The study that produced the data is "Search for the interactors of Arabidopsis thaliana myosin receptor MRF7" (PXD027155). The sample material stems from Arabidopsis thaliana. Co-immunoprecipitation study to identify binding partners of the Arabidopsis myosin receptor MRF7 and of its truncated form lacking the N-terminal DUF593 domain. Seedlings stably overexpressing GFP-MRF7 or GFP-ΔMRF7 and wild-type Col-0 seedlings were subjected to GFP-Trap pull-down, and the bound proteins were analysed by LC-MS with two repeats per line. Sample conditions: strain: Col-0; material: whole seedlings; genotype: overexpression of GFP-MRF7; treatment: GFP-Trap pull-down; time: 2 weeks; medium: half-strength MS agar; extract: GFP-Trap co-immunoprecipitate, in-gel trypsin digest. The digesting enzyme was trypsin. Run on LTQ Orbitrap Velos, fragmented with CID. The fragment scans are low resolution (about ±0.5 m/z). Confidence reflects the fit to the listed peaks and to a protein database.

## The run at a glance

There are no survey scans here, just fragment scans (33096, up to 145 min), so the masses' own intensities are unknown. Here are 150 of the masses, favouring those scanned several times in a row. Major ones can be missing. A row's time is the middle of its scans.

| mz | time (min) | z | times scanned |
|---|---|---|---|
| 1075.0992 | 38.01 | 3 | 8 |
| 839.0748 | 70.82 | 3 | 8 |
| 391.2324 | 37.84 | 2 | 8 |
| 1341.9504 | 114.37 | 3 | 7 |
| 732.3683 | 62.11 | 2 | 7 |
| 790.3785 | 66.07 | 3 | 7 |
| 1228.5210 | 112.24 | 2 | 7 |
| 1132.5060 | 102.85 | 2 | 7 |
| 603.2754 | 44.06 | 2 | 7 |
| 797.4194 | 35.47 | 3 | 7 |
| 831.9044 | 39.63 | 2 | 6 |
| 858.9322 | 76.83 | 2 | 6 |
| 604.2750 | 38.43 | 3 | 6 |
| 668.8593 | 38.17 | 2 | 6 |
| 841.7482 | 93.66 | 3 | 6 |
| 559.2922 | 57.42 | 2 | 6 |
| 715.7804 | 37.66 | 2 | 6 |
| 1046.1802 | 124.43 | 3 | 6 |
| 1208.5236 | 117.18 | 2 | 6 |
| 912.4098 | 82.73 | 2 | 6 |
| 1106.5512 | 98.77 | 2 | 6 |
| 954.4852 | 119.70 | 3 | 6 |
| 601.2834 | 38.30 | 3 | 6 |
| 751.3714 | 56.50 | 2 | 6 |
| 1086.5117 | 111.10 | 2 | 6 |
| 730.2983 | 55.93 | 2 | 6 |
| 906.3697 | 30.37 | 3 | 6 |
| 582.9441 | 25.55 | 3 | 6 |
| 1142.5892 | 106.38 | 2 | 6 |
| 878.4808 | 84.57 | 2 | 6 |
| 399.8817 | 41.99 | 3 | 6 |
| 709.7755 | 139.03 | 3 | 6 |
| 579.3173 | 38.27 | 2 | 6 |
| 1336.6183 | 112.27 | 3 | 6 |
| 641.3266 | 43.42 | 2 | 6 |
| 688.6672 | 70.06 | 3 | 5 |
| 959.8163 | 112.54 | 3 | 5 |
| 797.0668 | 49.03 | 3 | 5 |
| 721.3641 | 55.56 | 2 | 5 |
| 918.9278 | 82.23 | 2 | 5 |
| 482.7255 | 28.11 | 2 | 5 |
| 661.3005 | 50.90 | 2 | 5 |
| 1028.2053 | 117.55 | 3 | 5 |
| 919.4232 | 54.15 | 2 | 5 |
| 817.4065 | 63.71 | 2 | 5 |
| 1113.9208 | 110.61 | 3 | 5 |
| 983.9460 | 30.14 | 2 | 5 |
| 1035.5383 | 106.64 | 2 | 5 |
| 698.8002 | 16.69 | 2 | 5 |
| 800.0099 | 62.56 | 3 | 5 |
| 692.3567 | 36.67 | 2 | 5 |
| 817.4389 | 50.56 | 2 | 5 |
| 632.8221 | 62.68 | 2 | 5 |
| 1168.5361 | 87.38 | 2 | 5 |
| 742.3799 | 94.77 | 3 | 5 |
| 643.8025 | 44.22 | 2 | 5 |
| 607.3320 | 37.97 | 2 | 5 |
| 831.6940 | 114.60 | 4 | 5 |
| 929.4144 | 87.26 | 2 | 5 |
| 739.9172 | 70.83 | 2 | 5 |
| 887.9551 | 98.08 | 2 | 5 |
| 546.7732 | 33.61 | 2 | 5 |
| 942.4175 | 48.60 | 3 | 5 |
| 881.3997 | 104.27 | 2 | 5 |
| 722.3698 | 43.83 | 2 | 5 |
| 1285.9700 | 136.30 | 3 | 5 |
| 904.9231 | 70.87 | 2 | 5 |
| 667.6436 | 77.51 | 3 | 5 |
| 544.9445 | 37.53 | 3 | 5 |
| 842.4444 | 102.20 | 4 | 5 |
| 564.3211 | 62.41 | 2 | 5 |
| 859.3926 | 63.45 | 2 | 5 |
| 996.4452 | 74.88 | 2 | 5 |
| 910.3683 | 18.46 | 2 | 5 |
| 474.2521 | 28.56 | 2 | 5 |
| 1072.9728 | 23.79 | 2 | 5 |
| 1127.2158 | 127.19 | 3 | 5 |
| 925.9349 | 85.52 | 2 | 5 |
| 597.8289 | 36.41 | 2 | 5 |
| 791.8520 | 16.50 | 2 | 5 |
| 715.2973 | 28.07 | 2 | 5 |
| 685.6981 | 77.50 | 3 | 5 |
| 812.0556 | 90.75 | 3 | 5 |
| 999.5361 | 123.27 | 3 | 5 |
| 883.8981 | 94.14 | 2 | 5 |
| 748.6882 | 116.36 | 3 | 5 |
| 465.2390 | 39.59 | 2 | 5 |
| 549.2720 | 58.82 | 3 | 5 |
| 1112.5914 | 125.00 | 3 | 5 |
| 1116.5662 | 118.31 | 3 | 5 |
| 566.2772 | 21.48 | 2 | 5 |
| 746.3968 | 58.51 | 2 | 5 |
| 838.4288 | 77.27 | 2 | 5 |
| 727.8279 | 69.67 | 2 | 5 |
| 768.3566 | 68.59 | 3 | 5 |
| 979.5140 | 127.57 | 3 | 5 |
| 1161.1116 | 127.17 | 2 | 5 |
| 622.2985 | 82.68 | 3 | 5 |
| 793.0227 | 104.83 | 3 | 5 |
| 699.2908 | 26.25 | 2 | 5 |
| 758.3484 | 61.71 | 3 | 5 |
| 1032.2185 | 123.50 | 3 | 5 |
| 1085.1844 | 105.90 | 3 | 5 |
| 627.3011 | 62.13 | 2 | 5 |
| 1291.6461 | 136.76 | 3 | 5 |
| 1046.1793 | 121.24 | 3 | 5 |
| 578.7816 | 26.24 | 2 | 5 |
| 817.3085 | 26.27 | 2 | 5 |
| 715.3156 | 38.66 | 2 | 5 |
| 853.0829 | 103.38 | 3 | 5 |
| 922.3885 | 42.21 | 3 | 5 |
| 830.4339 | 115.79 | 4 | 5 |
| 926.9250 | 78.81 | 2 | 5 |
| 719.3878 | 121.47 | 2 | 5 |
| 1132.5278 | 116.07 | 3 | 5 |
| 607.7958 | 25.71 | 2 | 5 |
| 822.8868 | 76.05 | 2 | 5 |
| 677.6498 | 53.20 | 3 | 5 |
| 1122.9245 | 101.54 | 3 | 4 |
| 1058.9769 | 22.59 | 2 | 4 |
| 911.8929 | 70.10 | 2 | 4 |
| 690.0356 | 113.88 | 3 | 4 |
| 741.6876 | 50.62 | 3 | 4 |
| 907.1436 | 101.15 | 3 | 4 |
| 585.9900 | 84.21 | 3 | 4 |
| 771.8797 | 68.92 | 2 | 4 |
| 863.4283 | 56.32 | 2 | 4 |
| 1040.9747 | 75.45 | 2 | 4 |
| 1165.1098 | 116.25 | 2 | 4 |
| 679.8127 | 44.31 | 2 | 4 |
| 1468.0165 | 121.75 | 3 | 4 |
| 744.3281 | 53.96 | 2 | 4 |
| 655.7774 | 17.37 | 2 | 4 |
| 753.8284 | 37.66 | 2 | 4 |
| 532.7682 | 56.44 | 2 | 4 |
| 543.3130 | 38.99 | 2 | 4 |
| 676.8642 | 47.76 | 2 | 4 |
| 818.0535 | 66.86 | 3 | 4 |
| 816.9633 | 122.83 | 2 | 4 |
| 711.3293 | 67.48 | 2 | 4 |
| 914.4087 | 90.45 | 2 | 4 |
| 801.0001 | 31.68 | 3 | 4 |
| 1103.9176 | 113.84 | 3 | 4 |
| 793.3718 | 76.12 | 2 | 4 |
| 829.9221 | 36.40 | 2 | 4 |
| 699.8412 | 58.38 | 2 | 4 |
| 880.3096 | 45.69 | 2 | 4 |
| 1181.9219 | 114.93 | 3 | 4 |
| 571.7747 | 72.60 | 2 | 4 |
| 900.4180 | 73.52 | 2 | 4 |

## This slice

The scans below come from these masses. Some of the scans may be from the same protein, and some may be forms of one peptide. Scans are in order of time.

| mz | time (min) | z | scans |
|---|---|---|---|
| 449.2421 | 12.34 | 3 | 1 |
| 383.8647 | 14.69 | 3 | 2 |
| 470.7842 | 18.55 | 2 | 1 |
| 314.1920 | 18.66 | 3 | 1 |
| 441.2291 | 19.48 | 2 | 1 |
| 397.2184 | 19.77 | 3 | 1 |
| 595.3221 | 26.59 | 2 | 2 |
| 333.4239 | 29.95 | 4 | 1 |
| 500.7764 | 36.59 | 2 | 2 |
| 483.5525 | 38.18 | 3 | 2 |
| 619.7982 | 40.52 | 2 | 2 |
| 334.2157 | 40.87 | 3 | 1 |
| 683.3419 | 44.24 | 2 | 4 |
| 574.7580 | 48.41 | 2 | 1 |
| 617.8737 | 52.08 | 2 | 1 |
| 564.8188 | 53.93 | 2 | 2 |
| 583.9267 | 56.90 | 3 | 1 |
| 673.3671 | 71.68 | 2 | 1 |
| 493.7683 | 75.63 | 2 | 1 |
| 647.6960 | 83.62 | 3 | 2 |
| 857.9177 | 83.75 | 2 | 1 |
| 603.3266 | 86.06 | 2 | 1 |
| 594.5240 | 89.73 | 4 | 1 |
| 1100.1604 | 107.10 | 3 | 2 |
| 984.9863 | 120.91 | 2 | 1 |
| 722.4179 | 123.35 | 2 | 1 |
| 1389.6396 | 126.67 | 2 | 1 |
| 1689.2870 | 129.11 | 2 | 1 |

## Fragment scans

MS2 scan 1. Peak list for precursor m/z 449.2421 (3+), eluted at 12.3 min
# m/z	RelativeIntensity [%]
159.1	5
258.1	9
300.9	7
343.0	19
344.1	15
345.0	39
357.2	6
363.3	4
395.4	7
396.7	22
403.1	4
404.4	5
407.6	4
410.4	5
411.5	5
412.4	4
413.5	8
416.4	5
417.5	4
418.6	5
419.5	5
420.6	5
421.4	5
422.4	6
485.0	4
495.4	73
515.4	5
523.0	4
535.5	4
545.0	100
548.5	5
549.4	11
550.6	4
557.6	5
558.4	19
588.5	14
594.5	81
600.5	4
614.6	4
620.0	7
Assignments: 159.1 (b2) | 258.1 (b3) | 357.2 (b4) | 395.4 (y8(2+)) | 396.7 (y12(3+)) | 495.4 (y10(2+)) | 545.0 (y11(2+)) | 594.5 (y12(2+))
Match: SAVVAEASSSGKPR
Confidence: very likely
Protein: Class V chitinase (ChiC, O81862)

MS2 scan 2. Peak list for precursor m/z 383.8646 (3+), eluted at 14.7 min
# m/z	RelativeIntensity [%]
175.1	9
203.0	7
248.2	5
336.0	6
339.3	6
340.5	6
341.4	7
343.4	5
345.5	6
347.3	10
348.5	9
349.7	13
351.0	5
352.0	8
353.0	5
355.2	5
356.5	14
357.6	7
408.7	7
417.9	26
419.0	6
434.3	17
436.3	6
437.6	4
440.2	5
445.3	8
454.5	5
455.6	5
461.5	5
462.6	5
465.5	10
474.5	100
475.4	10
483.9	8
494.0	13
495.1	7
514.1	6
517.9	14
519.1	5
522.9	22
Assignments: 175.1 (a2) | 203.0 (b2) | 248.2 (y2) | 347.3 (y3) | 349.7 (b6-H2O(2+)) | 417.9 (y7(2+)) | 434.3 (y4) | 474.5 (y8(2+)) | 517.9 (y9(2+))
Match: DSLRDESVTK
Confidence: near certain
Protein: Importin N-terminal domain-containing protein (AN1_LOCUS12188, A0A654F5A9)

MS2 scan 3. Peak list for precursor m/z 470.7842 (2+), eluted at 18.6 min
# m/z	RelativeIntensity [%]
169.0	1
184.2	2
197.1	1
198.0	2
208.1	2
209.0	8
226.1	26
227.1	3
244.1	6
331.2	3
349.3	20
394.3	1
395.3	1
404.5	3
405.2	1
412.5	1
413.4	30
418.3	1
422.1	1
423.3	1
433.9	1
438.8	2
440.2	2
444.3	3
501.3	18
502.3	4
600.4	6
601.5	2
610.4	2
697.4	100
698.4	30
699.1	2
Assignments: 226.1 (b2-H2O) | 244.1 (b2) | 331.2 (y3) | 349.3 (y7(2+)) | 413.4 (y8(2+)) | 440.2 (b4) | 444.3 (y4) | 501.3 (y5) | 502.3 (y5 iso1) | 600.4 (y6) | 601.5 (y6 iso1) | 610.4 (b6) | 697.4 (y7) | 698.4 (y7 iso1)
Match: DKPVGLGVR
Confidence: near certain
Protein: Peroxiredoxin-2E, chloroplastic (PRXIIE, Q949U7)

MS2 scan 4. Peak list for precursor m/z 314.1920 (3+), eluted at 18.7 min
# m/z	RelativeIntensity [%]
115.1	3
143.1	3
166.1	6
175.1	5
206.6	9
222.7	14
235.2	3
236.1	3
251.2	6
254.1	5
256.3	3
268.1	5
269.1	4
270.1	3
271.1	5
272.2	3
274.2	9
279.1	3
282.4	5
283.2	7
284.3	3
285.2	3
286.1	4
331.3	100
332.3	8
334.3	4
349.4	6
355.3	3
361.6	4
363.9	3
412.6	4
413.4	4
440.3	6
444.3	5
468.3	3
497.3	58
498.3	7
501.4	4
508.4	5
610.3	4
Same neutral mass as scan 3, at another charge and at about the same time. The peaks in common include scan 3's b4, b6, y3, y4, y5, y7(2+) and y8(2+).
Assignments: 175.1 (y1) | 222.7 (y4(2+)) | 251.2 (y5(2+)) | 274.2 (y2) | 331.3 (y3) | 349.4 (y7(2+)) | 413.4 (y8(2+)) | 440.3 (b4) | 444.3 (y4) | 497.3 (b5) | 498.3 (b5 iso1) | 501.4 (y5) | 610.3 (b6)
Match: DKPVGLGVR
Confidence: near certain
Protein: Peroxiredoxin-2E, chloroplastic (PRXIIE, Q949U7)

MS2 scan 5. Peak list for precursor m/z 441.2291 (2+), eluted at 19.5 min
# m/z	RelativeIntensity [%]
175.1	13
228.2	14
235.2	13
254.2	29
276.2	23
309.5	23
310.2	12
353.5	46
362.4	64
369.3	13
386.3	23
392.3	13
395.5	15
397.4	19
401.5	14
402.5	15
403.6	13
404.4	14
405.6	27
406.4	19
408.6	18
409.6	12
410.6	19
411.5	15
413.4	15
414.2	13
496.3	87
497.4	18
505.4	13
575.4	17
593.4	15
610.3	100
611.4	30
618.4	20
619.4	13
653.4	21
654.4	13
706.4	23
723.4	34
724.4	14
Assignments: 175.1 (y1) | 254.2 (b3-H2O) | 276.2 (y2) | 362.4 (y6(2+)) | 369.3 (b4-NH3) | 386.3 (b4) | 496.3 (y4) | 497.4 (y4 iso1) | 610.3 (y5) | 611.4 (y5 iso1) | 706.4 (y6-NH3) | 723.4 (y6) | 724.4 (y6 iso1)
Match: ASLNGYTR
Confidence: near certain
Protein: (+)-neomenthol dehydrogenase (SDR1, Q9M2E2)

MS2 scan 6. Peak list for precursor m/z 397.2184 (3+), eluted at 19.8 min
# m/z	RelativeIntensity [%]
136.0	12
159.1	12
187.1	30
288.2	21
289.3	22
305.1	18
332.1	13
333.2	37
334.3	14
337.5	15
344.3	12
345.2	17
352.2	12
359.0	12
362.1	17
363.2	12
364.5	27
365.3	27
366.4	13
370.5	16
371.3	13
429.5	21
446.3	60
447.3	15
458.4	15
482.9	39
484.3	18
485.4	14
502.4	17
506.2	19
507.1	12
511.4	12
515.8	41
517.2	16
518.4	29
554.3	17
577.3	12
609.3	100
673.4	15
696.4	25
Assignments: -
Match: no peptide assigned

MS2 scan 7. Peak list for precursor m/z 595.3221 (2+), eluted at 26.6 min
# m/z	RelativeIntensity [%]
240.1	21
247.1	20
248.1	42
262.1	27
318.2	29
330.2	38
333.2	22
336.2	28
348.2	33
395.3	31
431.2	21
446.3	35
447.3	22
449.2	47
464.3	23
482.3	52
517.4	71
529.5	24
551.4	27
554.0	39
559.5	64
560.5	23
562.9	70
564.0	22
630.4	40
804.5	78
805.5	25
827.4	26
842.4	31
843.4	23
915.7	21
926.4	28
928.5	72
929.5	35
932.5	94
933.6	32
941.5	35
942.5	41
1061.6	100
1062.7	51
Assignments: 240.1 (b2-H2O) | 333.2 (y3) | 446.3 (y4) | 517.4 (y5) | 630.4 (y6) | 804.5 (y7) | 805.5 (y7 iso1) | 932.5 (y8) | 933.6 (y8 iso1) | 1061.6 (y9) | 1062.7 (y9 iso1)
Match: KEQC(+71.04)LALGTR
Confidence: very likely
Protein: Photosystem I reaction center subunit II-1, chloroplastic (psaD1, Q9S7H1) (or a close relative)

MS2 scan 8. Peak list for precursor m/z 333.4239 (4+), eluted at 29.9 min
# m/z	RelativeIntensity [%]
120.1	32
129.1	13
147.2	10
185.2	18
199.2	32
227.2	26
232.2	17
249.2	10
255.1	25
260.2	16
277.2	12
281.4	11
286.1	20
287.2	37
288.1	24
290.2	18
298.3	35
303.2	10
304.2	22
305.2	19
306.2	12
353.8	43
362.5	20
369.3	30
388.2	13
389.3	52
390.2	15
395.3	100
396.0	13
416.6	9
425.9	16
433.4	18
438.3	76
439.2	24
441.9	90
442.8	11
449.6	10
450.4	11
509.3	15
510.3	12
Assignments: 120.1 (Imm-F) | 199.2 (y5(3+)) | 232.2 (y2) | 298.3 (y5(2+)) | 304.2 (b2 or b4(2+)) | 369.3 (y3) | 395.3 (y9(3+)) | 433.4 (b3)
Match: FREC(+71.04)ELIHGR
Confidence: likely
Protein: Chlorophyll a-b binding protein CP29.1, chloroplastic (LHCB4.1, Q07473) (or a close relative), if the peptide is right

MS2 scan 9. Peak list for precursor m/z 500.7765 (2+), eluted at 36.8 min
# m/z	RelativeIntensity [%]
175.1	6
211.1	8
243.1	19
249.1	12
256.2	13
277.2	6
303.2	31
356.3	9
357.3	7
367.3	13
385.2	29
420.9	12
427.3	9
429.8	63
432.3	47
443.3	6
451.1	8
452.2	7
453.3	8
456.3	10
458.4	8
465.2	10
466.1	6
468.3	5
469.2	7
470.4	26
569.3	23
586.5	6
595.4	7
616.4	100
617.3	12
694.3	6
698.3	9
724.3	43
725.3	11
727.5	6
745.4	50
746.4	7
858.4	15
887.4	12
Assignments: -
Match: unassigned

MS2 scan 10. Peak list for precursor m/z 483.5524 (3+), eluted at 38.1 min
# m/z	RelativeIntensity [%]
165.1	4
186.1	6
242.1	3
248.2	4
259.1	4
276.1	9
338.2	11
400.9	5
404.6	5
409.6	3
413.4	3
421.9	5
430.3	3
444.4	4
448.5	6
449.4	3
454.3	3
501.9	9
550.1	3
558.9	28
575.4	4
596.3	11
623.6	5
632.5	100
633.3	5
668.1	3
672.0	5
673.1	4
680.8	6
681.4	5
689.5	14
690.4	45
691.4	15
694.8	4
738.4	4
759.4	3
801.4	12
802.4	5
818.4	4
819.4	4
Assignments: 186.1 (b2) | 338.2 (y2) | 430.3 (b4-NH3) | 444.4 (y6(2+)) | 501.9 (y7(2+)) | 558.9 (y8(2+)) | 596.3 (y4) | 632.5 (y9(2+)) | 689.5 (y10(2+)) | 690.4 (b6) | 691.4 (b6 iso1) | 759.4 (y5)
Match: ANFNDKYEEYR
Confidence: very likely
Protein: Large ribosomal subunit protein eL8z (RPL7AA, P49692) (or a close relative)

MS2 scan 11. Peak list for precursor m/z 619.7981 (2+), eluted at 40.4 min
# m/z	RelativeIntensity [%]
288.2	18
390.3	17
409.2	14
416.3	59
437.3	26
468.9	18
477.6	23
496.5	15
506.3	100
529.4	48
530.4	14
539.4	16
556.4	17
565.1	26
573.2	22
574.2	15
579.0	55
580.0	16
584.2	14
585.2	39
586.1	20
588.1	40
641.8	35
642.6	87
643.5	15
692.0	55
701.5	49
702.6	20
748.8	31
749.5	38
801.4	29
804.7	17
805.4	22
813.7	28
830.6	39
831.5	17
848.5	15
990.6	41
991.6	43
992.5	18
Assignments: 288.2 (y2) | 409.2 (b3) | 416.3 (y3) | 529.4 (y4) | 530.4 (y4 iso1) | 701.5 (y6) | 702.6 (y6 iso1) | 805.4 (b7-H2O) | 830.6 (y7) | 831.5 (y7 iso1) | 990.6 (y8)
Match: M(+15.99)TC(+57.02)ETAIQLR
Confidence: near certain
Protein: Anaerobic nitrite reductase AHB2 (AHB2, O24521)

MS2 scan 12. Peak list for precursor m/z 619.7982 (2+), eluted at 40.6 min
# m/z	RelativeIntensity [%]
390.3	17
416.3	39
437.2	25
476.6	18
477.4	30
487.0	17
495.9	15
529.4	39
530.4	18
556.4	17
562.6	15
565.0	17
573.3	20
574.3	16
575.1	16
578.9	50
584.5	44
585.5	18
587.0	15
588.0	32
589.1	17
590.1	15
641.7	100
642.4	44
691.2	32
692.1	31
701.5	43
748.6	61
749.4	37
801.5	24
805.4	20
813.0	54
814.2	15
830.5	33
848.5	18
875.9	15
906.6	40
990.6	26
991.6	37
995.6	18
The same precursor as scan 11 and at about the same time. Shared peaks include scan 11's y3, y4, y6, y7 and y8.
Assignments: 416.3 (y3) | 495.9 (y8(2+)) | 529.4 (y4) | 530.4 (y4 iso1) | 701.5 (y6) | 805.4 (b7-H2O) | 830.5 (y7) | 990.6 (y8)
Match: M(+15.99)TC(+57.02)ETAIQLR
Confidence: near certain
Protein: Anaerobic nitrite reductase AHB2 (AHB2, O24521)

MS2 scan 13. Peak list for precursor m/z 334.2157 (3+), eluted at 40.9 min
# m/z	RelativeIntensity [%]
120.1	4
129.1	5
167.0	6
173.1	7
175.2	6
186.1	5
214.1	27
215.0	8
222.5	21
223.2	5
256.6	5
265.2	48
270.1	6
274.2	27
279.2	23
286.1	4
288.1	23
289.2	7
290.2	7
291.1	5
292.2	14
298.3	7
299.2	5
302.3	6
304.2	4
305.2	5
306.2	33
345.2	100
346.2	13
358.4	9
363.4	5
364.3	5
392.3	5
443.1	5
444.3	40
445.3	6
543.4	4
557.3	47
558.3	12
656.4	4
Assignments: 173.1 (y3(2+)) | 175.2 (y1) | 222.5 (y4(2+) or b4(2+)) | 274.2 (y2) | 279.2 (y5(2+) or b5(2+)) | 345.2 (y3) | 363.4 (y7(2+)) | 444.3 (y4) | 445.3 (y4 iso1) | 557.3 (y5 or b5) | 656.4 (b6)
Match: FKPALVAVR
Confidence: near certain
Protein: 1-deoxy-D-xylulose 5-phosphate reductoisomerase, chloroplastic (DXR, Q9XFS9)

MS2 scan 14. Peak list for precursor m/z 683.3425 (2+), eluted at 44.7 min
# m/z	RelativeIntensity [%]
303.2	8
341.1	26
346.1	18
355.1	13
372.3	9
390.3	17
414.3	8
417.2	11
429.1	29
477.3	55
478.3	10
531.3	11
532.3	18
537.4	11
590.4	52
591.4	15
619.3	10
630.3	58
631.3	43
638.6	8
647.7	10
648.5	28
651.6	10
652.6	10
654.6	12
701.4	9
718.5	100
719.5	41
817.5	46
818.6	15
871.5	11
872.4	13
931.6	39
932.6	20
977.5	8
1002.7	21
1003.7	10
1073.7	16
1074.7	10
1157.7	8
Assignments: 303.2 (y3) | 346.1 (b3-H2O) | 372.3 (y4-H2O) | 390.3 (y4) | 417.2 (b4-H2O) | 477.3 (y5) | 478.3 (y5 iso1) | 531.3 (b5-H2O) | 532.3 (b5-NH3) | 537.4 (y11(2+)) | 590.4 (y6) | 591.4 (y6 iso1) | 630.3 (b6-H2O) | 648.5 (b6) | 701.4 (y7-NH3) | 718.5 (y7) | 719.5 (y7 iso1) | 817.5 (y8) | 818.6 (y8 iso1) | 871.5 (b8-H2O) | 872.4 (b8-NH3) | 931.6 (y9) | 932.6 (y9 iso1) | 1002.7 (y10) | 1003.7 (y10 iso1) | 1073.7 (y11) | 1074.7 (y11 iso1)
Match: EYAANVQLSSGAR
Confidence: near certain
Protein: 1-deoxy-D-xylulose 5-phosphate reductoisomerase, chloroplastic (DXR, Q9XFS9)

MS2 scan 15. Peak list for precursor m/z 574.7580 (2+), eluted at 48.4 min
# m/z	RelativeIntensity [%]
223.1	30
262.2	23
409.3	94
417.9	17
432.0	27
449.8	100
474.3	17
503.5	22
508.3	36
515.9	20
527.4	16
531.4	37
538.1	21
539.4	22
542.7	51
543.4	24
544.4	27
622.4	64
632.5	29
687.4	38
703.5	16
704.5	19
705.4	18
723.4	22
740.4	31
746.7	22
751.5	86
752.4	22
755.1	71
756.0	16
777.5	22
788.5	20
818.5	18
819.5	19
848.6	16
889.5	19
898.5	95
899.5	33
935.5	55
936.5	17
Assignments: 223.1 (a2) | 262.2 (y2) | 409.3 (y3) | 449.8 (y7(2+)) | 508.3 (y4) | 531.4 (y8(2+)) | 622.4 (y5) | 723.4 (b6-NH3) | 740.4 (b6) | 751.5 (y6) | 752.4 (y6 iso1) | 898.5 (y7) | 899.5 (y7 iso1)
Match: SYM(+15.99)ENVFSR
Confidence: near certain
Protein: Glutathione S-transferase DHAR3, chloroplastic (DHAR3, Q8LE52)

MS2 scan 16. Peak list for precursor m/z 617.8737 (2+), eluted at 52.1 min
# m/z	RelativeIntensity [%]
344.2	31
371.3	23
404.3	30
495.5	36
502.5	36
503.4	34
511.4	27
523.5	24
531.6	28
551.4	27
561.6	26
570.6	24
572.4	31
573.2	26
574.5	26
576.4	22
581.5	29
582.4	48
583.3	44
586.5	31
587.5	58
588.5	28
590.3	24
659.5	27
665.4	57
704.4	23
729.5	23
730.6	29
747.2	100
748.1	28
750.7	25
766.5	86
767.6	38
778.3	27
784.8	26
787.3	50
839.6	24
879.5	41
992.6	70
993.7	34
Assignments: 551.4 (b5-H2O) | 576.4 (y6-H2O) | 665.4 (y7) | 766.5 (y8) | 767.6 (y8 iso1) | 879.5 (y9) | 992.6 (y10) | 993.7 (y10 iso1)
Match: KIILTASGGAFR with an M+1 precursor
Confidence: very likely
Protein: 1-deoxy-D-xylulose 5-phosphate reductoisomerase, chloroplastic (DXR, Q9XFS9)

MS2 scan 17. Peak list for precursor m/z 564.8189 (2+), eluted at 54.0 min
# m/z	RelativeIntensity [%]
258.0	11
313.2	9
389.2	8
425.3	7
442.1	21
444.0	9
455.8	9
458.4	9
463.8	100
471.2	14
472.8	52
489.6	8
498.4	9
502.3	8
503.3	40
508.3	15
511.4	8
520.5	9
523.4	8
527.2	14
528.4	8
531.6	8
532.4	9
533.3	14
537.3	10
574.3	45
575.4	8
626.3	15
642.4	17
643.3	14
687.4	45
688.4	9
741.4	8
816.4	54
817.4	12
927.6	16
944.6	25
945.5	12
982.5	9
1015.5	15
Assignments: 313.2 (b3) | 389.2 (y3) | 425.3 (b4-NH3) | 442.1 (b4) | 463.8 (y8-H2O(2+)) | 472.8 (y8(2+)) | 503.3 (y4) | 508.3 (y9(2+)) | 537.3 (b5-H2O) | 574.3 (y5) | 575.4 (y5 iso1) | 626.3 (b6) | 687.4 (y6) | 688.4 (y6 iso1) | 816.4 (y7) | 817.4 (y7 iso1) | 944.6 (y8) | 945.5 (y8 iso1) | 982.5 (b9) | 1015.5 (y9)
Match: IAQEIANLEK
Confidence: near certain
Protein: Thylakoid lumenal 15.0 kDa protein 2, chloroplastic (At5g52970, Q9LVV5)

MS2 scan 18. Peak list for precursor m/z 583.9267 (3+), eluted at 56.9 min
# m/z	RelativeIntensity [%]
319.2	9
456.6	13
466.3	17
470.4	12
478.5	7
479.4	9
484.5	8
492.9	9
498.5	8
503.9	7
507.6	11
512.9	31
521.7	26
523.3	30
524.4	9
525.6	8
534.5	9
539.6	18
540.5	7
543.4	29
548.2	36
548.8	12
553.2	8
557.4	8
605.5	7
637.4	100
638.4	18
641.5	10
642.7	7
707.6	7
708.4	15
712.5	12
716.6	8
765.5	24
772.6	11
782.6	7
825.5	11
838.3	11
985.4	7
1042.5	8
Assignments: 319.2 (y5(2+) or b5(2+)) | 484.5 (b8-H2O(2+) or y8-H2O(2+)) | 637.4 (y5 or b5) | 765.5 (y6 or b6)
Match: LM(+15.99)NDM(+15.99)KGYKEDMSR
Confidence: very likely
Protein: Terpenoid synthase 15 (TPS15, Q9LS76)

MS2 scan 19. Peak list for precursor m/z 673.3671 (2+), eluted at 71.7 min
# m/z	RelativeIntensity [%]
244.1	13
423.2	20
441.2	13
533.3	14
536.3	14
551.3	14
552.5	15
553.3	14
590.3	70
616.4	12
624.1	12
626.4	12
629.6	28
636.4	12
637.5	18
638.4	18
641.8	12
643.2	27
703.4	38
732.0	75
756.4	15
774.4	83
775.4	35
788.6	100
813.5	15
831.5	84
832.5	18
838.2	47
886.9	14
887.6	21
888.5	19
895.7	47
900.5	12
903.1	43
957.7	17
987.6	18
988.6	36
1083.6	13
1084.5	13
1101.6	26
Assignments: 244.1 (y2) | 441.2 (b4-H2O or y4-NH3) | 551.3 (y11(2+)) | 616.4 (y6) | 756.4 (y8-H2O) | 774.4 (y8) | 775.4 (y8 iso1) | 887.6 (y9) | 988.6 (y10) | 1084.5 (b11-H2O) | 1101.6 (y11)
Match: Q(+0.98)DITITGASTLPK
Confidence: very likely
Protein: Heat shock 70 kDa protein 6, chloroplastic (HSP70-6, Q9STW6) (or a close relative)

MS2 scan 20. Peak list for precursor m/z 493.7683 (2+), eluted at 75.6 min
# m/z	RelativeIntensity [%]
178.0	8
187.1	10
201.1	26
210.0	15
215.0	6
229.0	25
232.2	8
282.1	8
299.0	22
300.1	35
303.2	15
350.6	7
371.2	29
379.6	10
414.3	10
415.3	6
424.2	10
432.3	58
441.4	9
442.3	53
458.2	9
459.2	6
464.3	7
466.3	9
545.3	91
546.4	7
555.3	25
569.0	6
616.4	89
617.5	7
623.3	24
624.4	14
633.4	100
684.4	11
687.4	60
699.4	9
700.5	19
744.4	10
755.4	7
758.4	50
Assignments: 201.1 (a2) | 215.0 (y2-NH3) | 229.0 (b2) | 232.2 (y2) | 282.1 (b3-H2O) | 300.1 (b3) | 303.2 (y3) | 371.2 (b4) | 414.3 (a5 or y4-H2O) | 424.2 (b5-H2O) | 432.3 (y4) | 442.3 (b5) | 545.3 (y5) | 546.4 (y5 iso1) | 555.3 (b6) | 616.4 (y6) | 617.5 (y6 iso1) | 684.4 (b7) | 687.4 (y7) | 755.4 (b8) | 758.4 (y8)
Match: DLAAAIEAGR
Confidence: near certain
Protein: Protein RETICULATA-RELATED 4, chloroplastic (RER4, Q94CJ5)

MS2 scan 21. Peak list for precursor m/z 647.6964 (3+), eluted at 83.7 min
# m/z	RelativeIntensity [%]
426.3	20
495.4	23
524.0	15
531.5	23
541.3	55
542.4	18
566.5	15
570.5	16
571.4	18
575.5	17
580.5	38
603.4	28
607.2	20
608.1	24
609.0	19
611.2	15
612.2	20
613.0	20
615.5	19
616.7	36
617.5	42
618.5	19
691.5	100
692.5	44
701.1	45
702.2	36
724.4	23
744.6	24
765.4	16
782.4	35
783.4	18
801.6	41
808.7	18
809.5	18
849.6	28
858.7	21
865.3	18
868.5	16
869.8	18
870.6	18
Assignments: 495.4 (b5 or b10(2+)) | 524.0 (b11(2+)) | 541.3 (y5) | 542.4 (y5 iso1) | 580.5 (b12(2+)) | 691.5 (b7) | 692.5 (b7 iso1) | 701.1 (b14(2+)) | 744.6 (b15(2+)) | 765.4 (y7-NH3) | 782.4 (y7) | 783.4 (y7 iso1) | 808.7 (b16(2+)) | 865.3 (b17(2+))
Match: AGRPIPVPNSGIQISQLGH
Confidence: very likely
Protein: Chloroplast stem-loop binding protein of 41 kDa b, chloroplastic (CSP41B, Q9SA52)

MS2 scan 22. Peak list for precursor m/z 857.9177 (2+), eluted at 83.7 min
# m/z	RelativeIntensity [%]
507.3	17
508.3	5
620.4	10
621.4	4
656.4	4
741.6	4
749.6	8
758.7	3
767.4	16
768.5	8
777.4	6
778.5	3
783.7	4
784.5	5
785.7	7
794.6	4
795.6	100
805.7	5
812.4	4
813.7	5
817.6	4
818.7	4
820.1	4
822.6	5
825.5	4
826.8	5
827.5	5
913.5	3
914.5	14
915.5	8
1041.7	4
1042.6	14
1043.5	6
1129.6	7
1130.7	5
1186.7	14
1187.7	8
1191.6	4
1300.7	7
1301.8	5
Assignments: 507.3 (y4) | 508.3 (y4 iso1) | 620.4 (y5) | 621.4 (y5 iso1) | 656.4 (b8-NH3) | 767.4 (y6) | 768.5 (y6 iso1) | 822.6 (y15(2+)) | 914.5 (y7) | 915.5 (y7 iso1) | 1042.6 (y8) | 1043.5 (y8 iso1) | 1129.6 (y9) | 1130.7 (y9 iso1) | 1186.7 (y10) | 1187.7 (y10 iso1) | 1191.6 (b12-NH3) | 1300.7 (y11) | 1301.8 (y11 iso1)
Match: AGANTNGSQFFIC(+57.02)TVK
Confidence: near certain
Protein: Peptidyl-prolyl cis-trans isomerase CYP18-3 (CYP18-3, P34790) (or a close relative)

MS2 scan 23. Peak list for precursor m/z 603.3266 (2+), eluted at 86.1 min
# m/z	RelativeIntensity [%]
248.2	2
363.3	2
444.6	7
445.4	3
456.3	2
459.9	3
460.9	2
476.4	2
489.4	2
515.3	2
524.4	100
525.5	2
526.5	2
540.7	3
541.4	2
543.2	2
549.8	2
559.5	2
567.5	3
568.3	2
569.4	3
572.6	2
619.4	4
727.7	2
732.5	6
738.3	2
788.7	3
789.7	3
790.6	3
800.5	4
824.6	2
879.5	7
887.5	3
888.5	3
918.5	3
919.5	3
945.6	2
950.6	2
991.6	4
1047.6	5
Assignments: 456.3 (y4-H2O) | 489.4 (b5) | 732.5 (b7)
Match: FLGGNKDRGNK
Confidence: very likely
Protein: DEAD-box ATP-dependent RNA helicase 10 (RH10, Q8GY84)

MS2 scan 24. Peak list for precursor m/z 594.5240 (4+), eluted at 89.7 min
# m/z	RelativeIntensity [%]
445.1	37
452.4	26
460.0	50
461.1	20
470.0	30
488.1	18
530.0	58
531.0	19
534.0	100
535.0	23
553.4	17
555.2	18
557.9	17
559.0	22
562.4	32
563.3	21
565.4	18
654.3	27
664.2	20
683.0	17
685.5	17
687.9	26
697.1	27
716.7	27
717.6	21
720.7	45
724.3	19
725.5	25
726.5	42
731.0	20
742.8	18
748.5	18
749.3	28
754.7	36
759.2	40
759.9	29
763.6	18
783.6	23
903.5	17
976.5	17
Assignments: -
Match: unassigned

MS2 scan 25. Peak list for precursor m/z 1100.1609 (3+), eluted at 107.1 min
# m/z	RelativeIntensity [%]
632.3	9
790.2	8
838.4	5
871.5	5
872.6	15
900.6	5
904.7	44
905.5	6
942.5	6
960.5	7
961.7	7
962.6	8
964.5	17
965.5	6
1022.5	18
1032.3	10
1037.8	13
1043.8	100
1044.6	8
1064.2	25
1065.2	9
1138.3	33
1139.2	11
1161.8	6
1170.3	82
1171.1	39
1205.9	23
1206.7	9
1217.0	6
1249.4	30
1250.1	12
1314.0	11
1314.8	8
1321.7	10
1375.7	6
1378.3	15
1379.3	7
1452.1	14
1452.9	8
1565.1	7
Assignments: 871.5 (b8-H2O) | 904.7 (y15(2+)) | 942.5 (b9-H2O) | 960.5 (b9) | 964.5 (y8) | 965.5 (y8 iso1) | 1043.8 (y27(3+)) | 1064.2 (y18(2+)) | 1170.3 (y20(2+)) | 1205.9 (y21(2+)) | 1249.4 (y22(2+)) | 1314.0 (y23(2+)) | 1378.3 (y24(2+)) | 1452.1 (y25(2+)) | 1565.1 (y27(2+))
Match: GLPEFEESAPDGFDPENPYKDPVAM(+15.99)VEM(+15.99)R
Confidence: very likely
Protein: NADH dehydrogenase [ubiquinone] 1 beta subcomplex subunit 10-A (At1g49140, Q9M9B4) (or a close relative)

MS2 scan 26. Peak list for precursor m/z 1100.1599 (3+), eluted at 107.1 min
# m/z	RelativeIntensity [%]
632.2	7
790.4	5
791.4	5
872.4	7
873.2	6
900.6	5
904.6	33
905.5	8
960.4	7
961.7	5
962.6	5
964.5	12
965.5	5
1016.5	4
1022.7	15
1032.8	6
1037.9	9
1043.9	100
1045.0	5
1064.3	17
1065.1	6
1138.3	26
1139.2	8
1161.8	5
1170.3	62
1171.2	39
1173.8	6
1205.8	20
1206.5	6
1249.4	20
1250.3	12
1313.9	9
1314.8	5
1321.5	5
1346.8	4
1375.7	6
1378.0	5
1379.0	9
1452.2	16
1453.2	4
Same precursor as scan 25 and at about the same time. The peaks in common include that scan's y15(2+), y18(2+), y20(2+), y21(2+), y22(2+), y23(2+), y24(2+) and y27(3+).
Assignments: 904.6 (y15(2+)) | 960.4 (b9) | 964.5 (y8) | 965.5 (y8 iso1) | 1043.9 (y27(3+)) | 1064.3 (y18(2+)) | 1170.3 (y20(2+)) | 1205.8 (y21(2+)) | 1249.4 (y22(2+)) | 1313.9 (y23(2+)) | 1378.0 (y24(2+))
Match: GLPEFEESAPDGFDPENPYKDPVAM(+15.99)VEM(+15.99)R
Confidence: very likely
Protein: NADH dehydrogenase [ubiquinone] 1 beta subcomplex subunit 10-A (At1g49140, Q9M9B4) (or a close relative)

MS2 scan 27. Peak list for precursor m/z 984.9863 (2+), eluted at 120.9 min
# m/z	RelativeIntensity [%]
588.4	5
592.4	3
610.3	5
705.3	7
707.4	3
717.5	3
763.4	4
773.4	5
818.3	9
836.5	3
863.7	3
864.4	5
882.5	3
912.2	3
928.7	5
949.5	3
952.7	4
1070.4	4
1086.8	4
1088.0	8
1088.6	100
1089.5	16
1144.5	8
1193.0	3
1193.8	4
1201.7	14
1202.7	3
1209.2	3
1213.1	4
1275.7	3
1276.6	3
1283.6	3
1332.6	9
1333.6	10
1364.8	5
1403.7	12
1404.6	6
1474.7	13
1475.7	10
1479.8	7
Assignments: 592.4 (y4-H2O) | 610.3 (y4) | 773.4 (y5) | 928.7 (y16(2+)) | 1144.5 (y8) | 1275.7 (y9) | 1276.6 (y9 iso1) | 1332.6 (y10) | 1403.7 (y11) | 1404.6 (y11 iso1) | 1474.7 (y12) | 1475.7 (y12 iso1)
Match: LPANVAAGMEELYWNYK
Confidence: very likely
Protein: Glycerol-3-phosphate acyltransferase, chloroplastic (ATS1, Q43307)

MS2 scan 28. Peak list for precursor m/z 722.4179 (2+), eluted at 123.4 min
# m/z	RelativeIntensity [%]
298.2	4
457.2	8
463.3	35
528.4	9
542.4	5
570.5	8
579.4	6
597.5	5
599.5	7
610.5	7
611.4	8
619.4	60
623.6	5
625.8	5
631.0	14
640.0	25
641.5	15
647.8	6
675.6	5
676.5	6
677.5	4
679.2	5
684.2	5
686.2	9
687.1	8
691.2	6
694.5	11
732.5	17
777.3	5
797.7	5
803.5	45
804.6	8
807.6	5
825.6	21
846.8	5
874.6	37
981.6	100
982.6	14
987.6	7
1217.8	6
Assignments: 457.2 (b4) | 463.3 (y4) | 542.4 (a5) | 570.5 (b5) | 619.4 (y5) | 631.0 (b12-H2O(2+)) | 640.0 (b12(2+)) | 641.5 (b6) | 694.5 (b7-H2O) | 732.5 (y6) | 803.5 (y7) | 804.6 (y7 iso1) | 807.6 (b8-H2O) | 825.6 (b8) | 874.6 (y8) | 981.6 (b9) | 982.6 (b9 iso1) | 987.6 (y9) | 1217.8 (y11)
Match: LLDDLAALRPTVF
Confidence: near certain
Protein: Long chain acyl-CoA synthetase 6, peroxisomal (LACS6, Q8LPS1)

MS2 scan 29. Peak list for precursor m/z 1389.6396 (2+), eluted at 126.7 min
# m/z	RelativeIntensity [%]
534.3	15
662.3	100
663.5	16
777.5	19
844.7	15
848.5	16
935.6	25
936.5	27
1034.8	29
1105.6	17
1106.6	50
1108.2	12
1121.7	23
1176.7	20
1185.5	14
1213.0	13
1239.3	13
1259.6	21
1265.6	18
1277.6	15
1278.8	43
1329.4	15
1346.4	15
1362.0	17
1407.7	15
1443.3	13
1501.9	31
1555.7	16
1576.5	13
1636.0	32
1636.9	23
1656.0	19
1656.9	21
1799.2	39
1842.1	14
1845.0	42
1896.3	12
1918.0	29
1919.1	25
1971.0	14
Assignments: 662.3 (y6) | 663.5 (y6 iso1) | 777.5 (y7) | 848.5 (y8) | 935.6 (y9) | 1034.8 (y20(2+)) | 1105.6 (y11) | 1108.2 (y21(2+)) | 1176.7 (y12) | 1277.6 (y13) | 1501.9 (b13) | 1636.0 (y16) | 1636.9 (y16 iso1) | 1971.0 (y19)
Match: YLTGEFPGDYGWDTAGLSADPEAFAK
Confidence: very likely
Protein: Chlorophyll a-b binding protein 3, chloroplastic (LHCB3, Q9S7M0)

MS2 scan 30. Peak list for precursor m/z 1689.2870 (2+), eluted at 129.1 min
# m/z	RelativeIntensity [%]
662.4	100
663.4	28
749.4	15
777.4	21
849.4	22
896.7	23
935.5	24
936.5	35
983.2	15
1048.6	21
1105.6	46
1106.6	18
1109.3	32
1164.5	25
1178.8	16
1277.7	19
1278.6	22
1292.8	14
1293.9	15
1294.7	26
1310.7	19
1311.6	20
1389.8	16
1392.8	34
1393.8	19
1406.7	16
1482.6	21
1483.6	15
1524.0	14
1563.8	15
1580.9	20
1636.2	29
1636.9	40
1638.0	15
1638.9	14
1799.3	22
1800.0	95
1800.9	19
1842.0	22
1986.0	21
Against scan 29, this peptide measures about 599.29 Da heavier. Shared peaks include scan 29's y6, y7, y9, y11 and y13.
Assignments: 662.4 (y6) | 663.4 (y6 iso1) | 777.4 (y7) | 935.5 (y9) | 1048.6 (y10) | 1105.6 (y11) | 1106.6 (y11 iso1) | 1277.7 (y13) | 1292.8 (b12-H2O) | 1310.7 (b12) | 1389.8 (b13-H2O or y26(2+)) | 1392.8 (y14) | 1393.8 (y14 iso1) | 1636.9 (y31-H2O(2+)) | 1800.0 (b17) | 1800.9 (b17 iso1) | 1986.0 (b18)
Match: SVQTPSYLTGEFPGDYGWDTAGLSADPEAFAK
Confidence: very likely
Protein: Chlorophyll a-b binding protein 3, chloroplastic (LHCB3, Q9S7M0)

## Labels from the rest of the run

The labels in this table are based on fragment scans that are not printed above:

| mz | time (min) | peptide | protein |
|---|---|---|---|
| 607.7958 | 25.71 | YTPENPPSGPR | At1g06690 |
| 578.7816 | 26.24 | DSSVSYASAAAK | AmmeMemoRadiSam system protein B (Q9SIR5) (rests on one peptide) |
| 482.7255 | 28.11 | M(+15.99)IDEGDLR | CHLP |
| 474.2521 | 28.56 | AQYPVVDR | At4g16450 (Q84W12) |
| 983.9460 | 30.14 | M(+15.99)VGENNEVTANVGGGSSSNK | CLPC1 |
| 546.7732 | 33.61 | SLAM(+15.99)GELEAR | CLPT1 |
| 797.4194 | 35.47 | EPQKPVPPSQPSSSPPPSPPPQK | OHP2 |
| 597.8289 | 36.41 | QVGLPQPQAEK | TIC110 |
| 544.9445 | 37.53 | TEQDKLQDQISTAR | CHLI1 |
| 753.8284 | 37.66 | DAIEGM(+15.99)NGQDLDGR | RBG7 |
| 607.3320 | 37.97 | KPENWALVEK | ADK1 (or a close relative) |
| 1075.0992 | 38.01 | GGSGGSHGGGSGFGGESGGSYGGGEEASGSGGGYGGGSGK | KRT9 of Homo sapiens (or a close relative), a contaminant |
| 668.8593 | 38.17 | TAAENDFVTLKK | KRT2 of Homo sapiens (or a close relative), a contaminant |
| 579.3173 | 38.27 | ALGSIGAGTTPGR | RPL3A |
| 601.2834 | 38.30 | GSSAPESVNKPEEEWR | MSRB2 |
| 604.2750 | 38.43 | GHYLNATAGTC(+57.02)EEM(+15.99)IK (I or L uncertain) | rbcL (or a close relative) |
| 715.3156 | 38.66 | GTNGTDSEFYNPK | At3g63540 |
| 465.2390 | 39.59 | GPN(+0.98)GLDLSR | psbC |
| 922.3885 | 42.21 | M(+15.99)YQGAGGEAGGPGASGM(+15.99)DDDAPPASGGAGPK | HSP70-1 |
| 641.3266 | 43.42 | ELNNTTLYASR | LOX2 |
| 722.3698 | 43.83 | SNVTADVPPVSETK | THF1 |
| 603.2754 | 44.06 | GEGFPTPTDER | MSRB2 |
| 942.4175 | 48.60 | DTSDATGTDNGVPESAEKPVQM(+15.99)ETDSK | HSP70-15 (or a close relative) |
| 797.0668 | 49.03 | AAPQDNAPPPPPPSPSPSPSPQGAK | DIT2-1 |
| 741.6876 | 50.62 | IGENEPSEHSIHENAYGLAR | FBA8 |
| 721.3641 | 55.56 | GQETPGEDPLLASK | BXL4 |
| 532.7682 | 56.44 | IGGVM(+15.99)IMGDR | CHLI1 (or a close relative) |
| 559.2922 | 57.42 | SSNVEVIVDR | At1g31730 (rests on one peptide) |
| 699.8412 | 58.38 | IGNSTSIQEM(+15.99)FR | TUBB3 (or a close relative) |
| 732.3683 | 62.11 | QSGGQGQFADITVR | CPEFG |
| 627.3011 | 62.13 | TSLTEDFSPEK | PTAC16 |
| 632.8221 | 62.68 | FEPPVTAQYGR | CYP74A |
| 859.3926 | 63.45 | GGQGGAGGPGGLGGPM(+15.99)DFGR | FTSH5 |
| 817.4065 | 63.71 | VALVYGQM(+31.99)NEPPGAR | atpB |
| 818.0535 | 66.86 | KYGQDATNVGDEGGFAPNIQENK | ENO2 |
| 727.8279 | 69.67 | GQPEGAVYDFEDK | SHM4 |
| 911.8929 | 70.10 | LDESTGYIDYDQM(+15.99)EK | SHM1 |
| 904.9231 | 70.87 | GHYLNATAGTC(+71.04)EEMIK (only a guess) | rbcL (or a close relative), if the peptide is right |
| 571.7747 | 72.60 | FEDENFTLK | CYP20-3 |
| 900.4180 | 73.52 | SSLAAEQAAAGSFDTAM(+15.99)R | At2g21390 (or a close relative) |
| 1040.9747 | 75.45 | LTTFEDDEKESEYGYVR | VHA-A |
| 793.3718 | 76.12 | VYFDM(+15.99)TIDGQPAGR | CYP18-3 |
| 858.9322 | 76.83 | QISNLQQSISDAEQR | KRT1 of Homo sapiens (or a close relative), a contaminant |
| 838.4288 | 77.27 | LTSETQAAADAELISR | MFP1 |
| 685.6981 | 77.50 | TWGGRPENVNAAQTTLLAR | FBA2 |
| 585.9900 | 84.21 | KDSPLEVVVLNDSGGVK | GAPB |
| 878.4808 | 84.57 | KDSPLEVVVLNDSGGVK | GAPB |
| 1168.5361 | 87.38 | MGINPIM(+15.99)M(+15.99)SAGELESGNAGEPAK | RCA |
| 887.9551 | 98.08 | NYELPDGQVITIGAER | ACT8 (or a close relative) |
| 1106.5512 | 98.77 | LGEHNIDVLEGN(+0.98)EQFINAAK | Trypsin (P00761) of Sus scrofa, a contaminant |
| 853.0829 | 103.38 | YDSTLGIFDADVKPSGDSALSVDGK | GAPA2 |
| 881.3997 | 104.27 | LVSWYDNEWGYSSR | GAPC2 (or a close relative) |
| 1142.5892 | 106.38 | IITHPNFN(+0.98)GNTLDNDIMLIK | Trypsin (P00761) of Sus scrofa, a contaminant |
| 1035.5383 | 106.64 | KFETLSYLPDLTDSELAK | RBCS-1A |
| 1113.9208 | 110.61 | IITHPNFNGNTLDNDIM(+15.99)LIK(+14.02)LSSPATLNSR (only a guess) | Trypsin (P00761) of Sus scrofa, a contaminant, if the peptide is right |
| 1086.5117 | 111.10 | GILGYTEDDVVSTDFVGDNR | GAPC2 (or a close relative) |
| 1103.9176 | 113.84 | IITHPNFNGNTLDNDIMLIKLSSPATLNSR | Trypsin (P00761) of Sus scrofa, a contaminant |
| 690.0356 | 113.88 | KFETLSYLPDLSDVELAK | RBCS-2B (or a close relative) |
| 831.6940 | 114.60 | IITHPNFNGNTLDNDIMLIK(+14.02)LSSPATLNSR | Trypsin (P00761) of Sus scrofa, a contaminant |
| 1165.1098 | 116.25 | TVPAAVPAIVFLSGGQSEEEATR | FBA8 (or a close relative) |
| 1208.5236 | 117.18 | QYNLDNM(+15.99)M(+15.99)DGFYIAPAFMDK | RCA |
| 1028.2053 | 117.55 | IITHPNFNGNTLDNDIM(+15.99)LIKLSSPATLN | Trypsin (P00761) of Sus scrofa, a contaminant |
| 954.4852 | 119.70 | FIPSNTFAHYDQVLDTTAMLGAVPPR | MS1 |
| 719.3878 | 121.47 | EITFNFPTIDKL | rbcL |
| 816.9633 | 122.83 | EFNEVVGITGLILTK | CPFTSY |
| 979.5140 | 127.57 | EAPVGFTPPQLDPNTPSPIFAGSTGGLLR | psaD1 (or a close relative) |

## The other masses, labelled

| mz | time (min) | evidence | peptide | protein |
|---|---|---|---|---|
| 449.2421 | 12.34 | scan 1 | SAVVAEASSSGKPR | ChiC |
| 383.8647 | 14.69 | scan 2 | DSLRDESVTK | Importin N-terminal domain-containing protein (A0A654F5A9) |
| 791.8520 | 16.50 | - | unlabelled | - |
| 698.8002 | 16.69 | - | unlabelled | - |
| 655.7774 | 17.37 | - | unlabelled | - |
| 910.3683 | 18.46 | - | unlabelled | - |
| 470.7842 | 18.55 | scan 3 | DKPVGLGVR | PRXIIE |
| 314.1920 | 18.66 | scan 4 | DKPVGLGVR | PRXIIE |
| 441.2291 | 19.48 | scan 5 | ASLNGYTR | SDR1 |
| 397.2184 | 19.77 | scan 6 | unlabelled | - |
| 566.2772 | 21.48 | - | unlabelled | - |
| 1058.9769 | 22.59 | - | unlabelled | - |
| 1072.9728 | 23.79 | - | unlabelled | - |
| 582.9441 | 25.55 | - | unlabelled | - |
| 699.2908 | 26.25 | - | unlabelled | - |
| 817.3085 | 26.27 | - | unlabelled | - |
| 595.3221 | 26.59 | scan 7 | KEQC(+71.04)LALGTR | psaD1 (or a close relative) |
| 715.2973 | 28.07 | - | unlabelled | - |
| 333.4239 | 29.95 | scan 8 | FREC(+71.04)ELIHGR (uncertain) | LHCB4.1 (or a close relative), if the peptide is right |
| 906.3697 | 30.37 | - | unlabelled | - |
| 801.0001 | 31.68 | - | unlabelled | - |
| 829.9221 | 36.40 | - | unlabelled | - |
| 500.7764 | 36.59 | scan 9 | unlabelled | - |
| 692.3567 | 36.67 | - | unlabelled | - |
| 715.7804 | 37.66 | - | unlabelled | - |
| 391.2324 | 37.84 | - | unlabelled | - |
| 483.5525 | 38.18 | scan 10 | ANFNDKYEEYR | RPL7AA (or a close relative) |
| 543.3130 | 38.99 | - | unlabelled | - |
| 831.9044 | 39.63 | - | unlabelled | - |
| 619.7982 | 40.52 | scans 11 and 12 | M(+15.99)TC(+57.02)ETAIQLR | AHB2 |
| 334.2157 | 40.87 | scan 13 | FKPALVAVR | DXR |
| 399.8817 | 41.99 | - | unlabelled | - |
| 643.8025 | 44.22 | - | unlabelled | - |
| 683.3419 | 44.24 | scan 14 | EYAANVQLSSGAR | DXR |
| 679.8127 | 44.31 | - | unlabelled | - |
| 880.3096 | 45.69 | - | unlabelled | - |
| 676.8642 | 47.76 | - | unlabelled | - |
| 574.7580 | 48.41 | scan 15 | SYM(+15.99)ENVFSR | DHAR3 |
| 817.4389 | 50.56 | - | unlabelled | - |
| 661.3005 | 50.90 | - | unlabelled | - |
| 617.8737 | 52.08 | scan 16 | KIILTASGGAFR with an M+1 precursor | DXR |
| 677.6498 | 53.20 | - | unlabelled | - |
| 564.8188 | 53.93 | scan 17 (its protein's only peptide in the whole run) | IAQEIANLEK | At5g52970 (rests on one peptide) |
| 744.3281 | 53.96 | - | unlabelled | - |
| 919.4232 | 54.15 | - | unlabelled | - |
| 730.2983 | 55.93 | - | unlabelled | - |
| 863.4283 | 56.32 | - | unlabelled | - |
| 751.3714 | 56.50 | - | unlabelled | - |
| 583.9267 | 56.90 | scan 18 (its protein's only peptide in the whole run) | LM(+15.99)NDM(+15.99)KGYKEDMSR | TPS15 (rests on one peptide) |
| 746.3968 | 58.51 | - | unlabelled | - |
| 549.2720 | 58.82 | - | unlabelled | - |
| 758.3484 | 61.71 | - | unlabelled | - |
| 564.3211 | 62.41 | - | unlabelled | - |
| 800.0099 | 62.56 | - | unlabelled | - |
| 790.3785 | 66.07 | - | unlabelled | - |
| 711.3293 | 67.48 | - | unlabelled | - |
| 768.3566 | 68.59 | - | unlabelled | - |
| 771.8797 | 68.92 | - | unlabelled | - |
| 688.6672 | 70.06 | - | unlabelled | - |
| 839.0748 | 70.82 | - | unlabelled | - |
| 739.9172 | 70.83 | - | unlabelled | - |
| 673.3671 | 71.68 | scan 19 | Q(+0.98)DITITGASTLPK | HSP70-6 (or a close relative) |
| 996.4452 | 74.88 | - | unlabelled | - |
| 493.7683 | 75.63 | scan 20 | DLAAAIEAGR | RER4 |
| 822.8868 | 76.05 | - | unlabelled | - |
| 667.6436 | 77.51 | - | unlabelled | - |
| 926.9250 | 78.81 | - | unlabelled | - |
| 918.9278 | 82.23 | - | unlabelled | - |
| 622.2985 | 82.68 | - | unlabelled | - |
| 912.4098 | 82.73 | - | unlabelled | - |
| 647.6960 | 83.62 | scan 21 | AGRPIPVPNSGIQISQLGH | CSP41B |
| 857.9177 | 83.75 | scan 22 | AGANTNGSQFFIC(+57.02)TVK | CYP18-3 (or a close relative) |
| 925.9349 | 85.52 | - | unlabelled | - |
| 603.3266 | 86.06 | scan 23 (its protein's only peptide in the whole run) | FLGGNKDRGNK | RH10 (rests on one peptide) |
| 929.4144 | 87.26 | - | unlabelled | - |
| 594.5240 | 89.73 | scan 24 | unlabelled | - |
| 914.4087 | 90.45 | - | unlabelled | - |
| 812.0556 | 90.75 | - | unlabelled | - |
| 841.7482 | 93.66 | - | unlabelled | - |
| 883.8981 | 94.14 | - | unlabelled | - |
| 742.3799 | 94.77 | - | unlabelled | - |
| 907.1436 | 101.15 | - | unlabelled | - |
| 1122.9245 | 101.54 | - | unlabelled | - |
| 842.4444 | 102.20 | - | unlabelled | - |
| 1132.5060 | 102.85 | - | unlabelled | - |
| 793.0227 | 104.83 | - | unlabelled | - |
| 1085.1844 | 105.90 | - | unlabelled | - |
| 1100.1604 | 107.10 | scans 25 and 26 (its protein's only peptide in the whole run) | GLPEFEESAPDGFDPENPYKDPVAM(+15.99)VEM(+15.99)R | At1g49140 (or a close relative) (rests on one peptide) |
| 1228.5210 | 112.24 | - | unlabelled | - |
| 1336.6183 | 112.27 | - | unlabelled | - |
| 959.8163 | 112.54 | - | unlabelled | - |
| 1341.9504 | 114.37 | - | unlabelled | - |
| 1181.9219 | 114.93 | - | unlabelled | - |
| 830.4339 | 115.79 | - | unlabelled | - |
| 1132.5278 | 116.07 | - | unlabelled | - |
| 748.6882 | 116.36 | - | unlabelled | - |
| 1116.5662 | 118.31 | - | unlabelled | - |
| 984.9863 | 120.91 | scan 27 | LPANVAAGMEELYWNYK | ATS1 |
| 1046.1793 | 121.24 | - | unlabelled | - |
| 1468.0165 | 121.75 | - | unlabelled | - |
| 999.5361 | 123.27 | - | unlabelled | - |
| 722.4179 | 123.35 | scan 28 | LLDDLAALRPTVF | LACS6 |
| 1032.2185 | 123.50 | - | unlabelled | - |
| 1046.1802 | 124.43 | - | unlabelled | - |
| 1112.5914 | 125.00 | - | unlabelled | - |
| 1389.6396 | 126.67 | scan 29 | YLTGEFPGDYGWDTAGLSADPEAFAK | LHCB3 |
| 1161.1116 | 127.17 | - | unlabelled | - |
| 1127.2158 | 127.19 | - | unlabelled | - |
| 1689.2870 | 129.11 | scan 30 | SVQTPSYLTGEFPGDYGWDTAGLSADPEAFAK | LHCB3 |
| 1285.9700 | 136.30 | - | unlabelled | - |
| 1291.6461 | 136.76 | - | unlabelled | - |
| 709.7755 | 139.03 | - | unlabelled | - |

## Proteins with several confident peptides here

- Scans 13, 14 and 16: 3 peptides of 1-deoxy-D-xylulose 5-phosphate reductoisomerase, chloroplastic (DXR, Q9XFS9). These scans cover residues 128-136, 249-260 and 461-473 of its 477 residues.
- Scans 29 and 30: 2 peptides of Chlorophyll a-b binding protein 3, chloroplastic (LHCB3, Q9S7M0). These scans cover residues 60-91 of its 265 residues.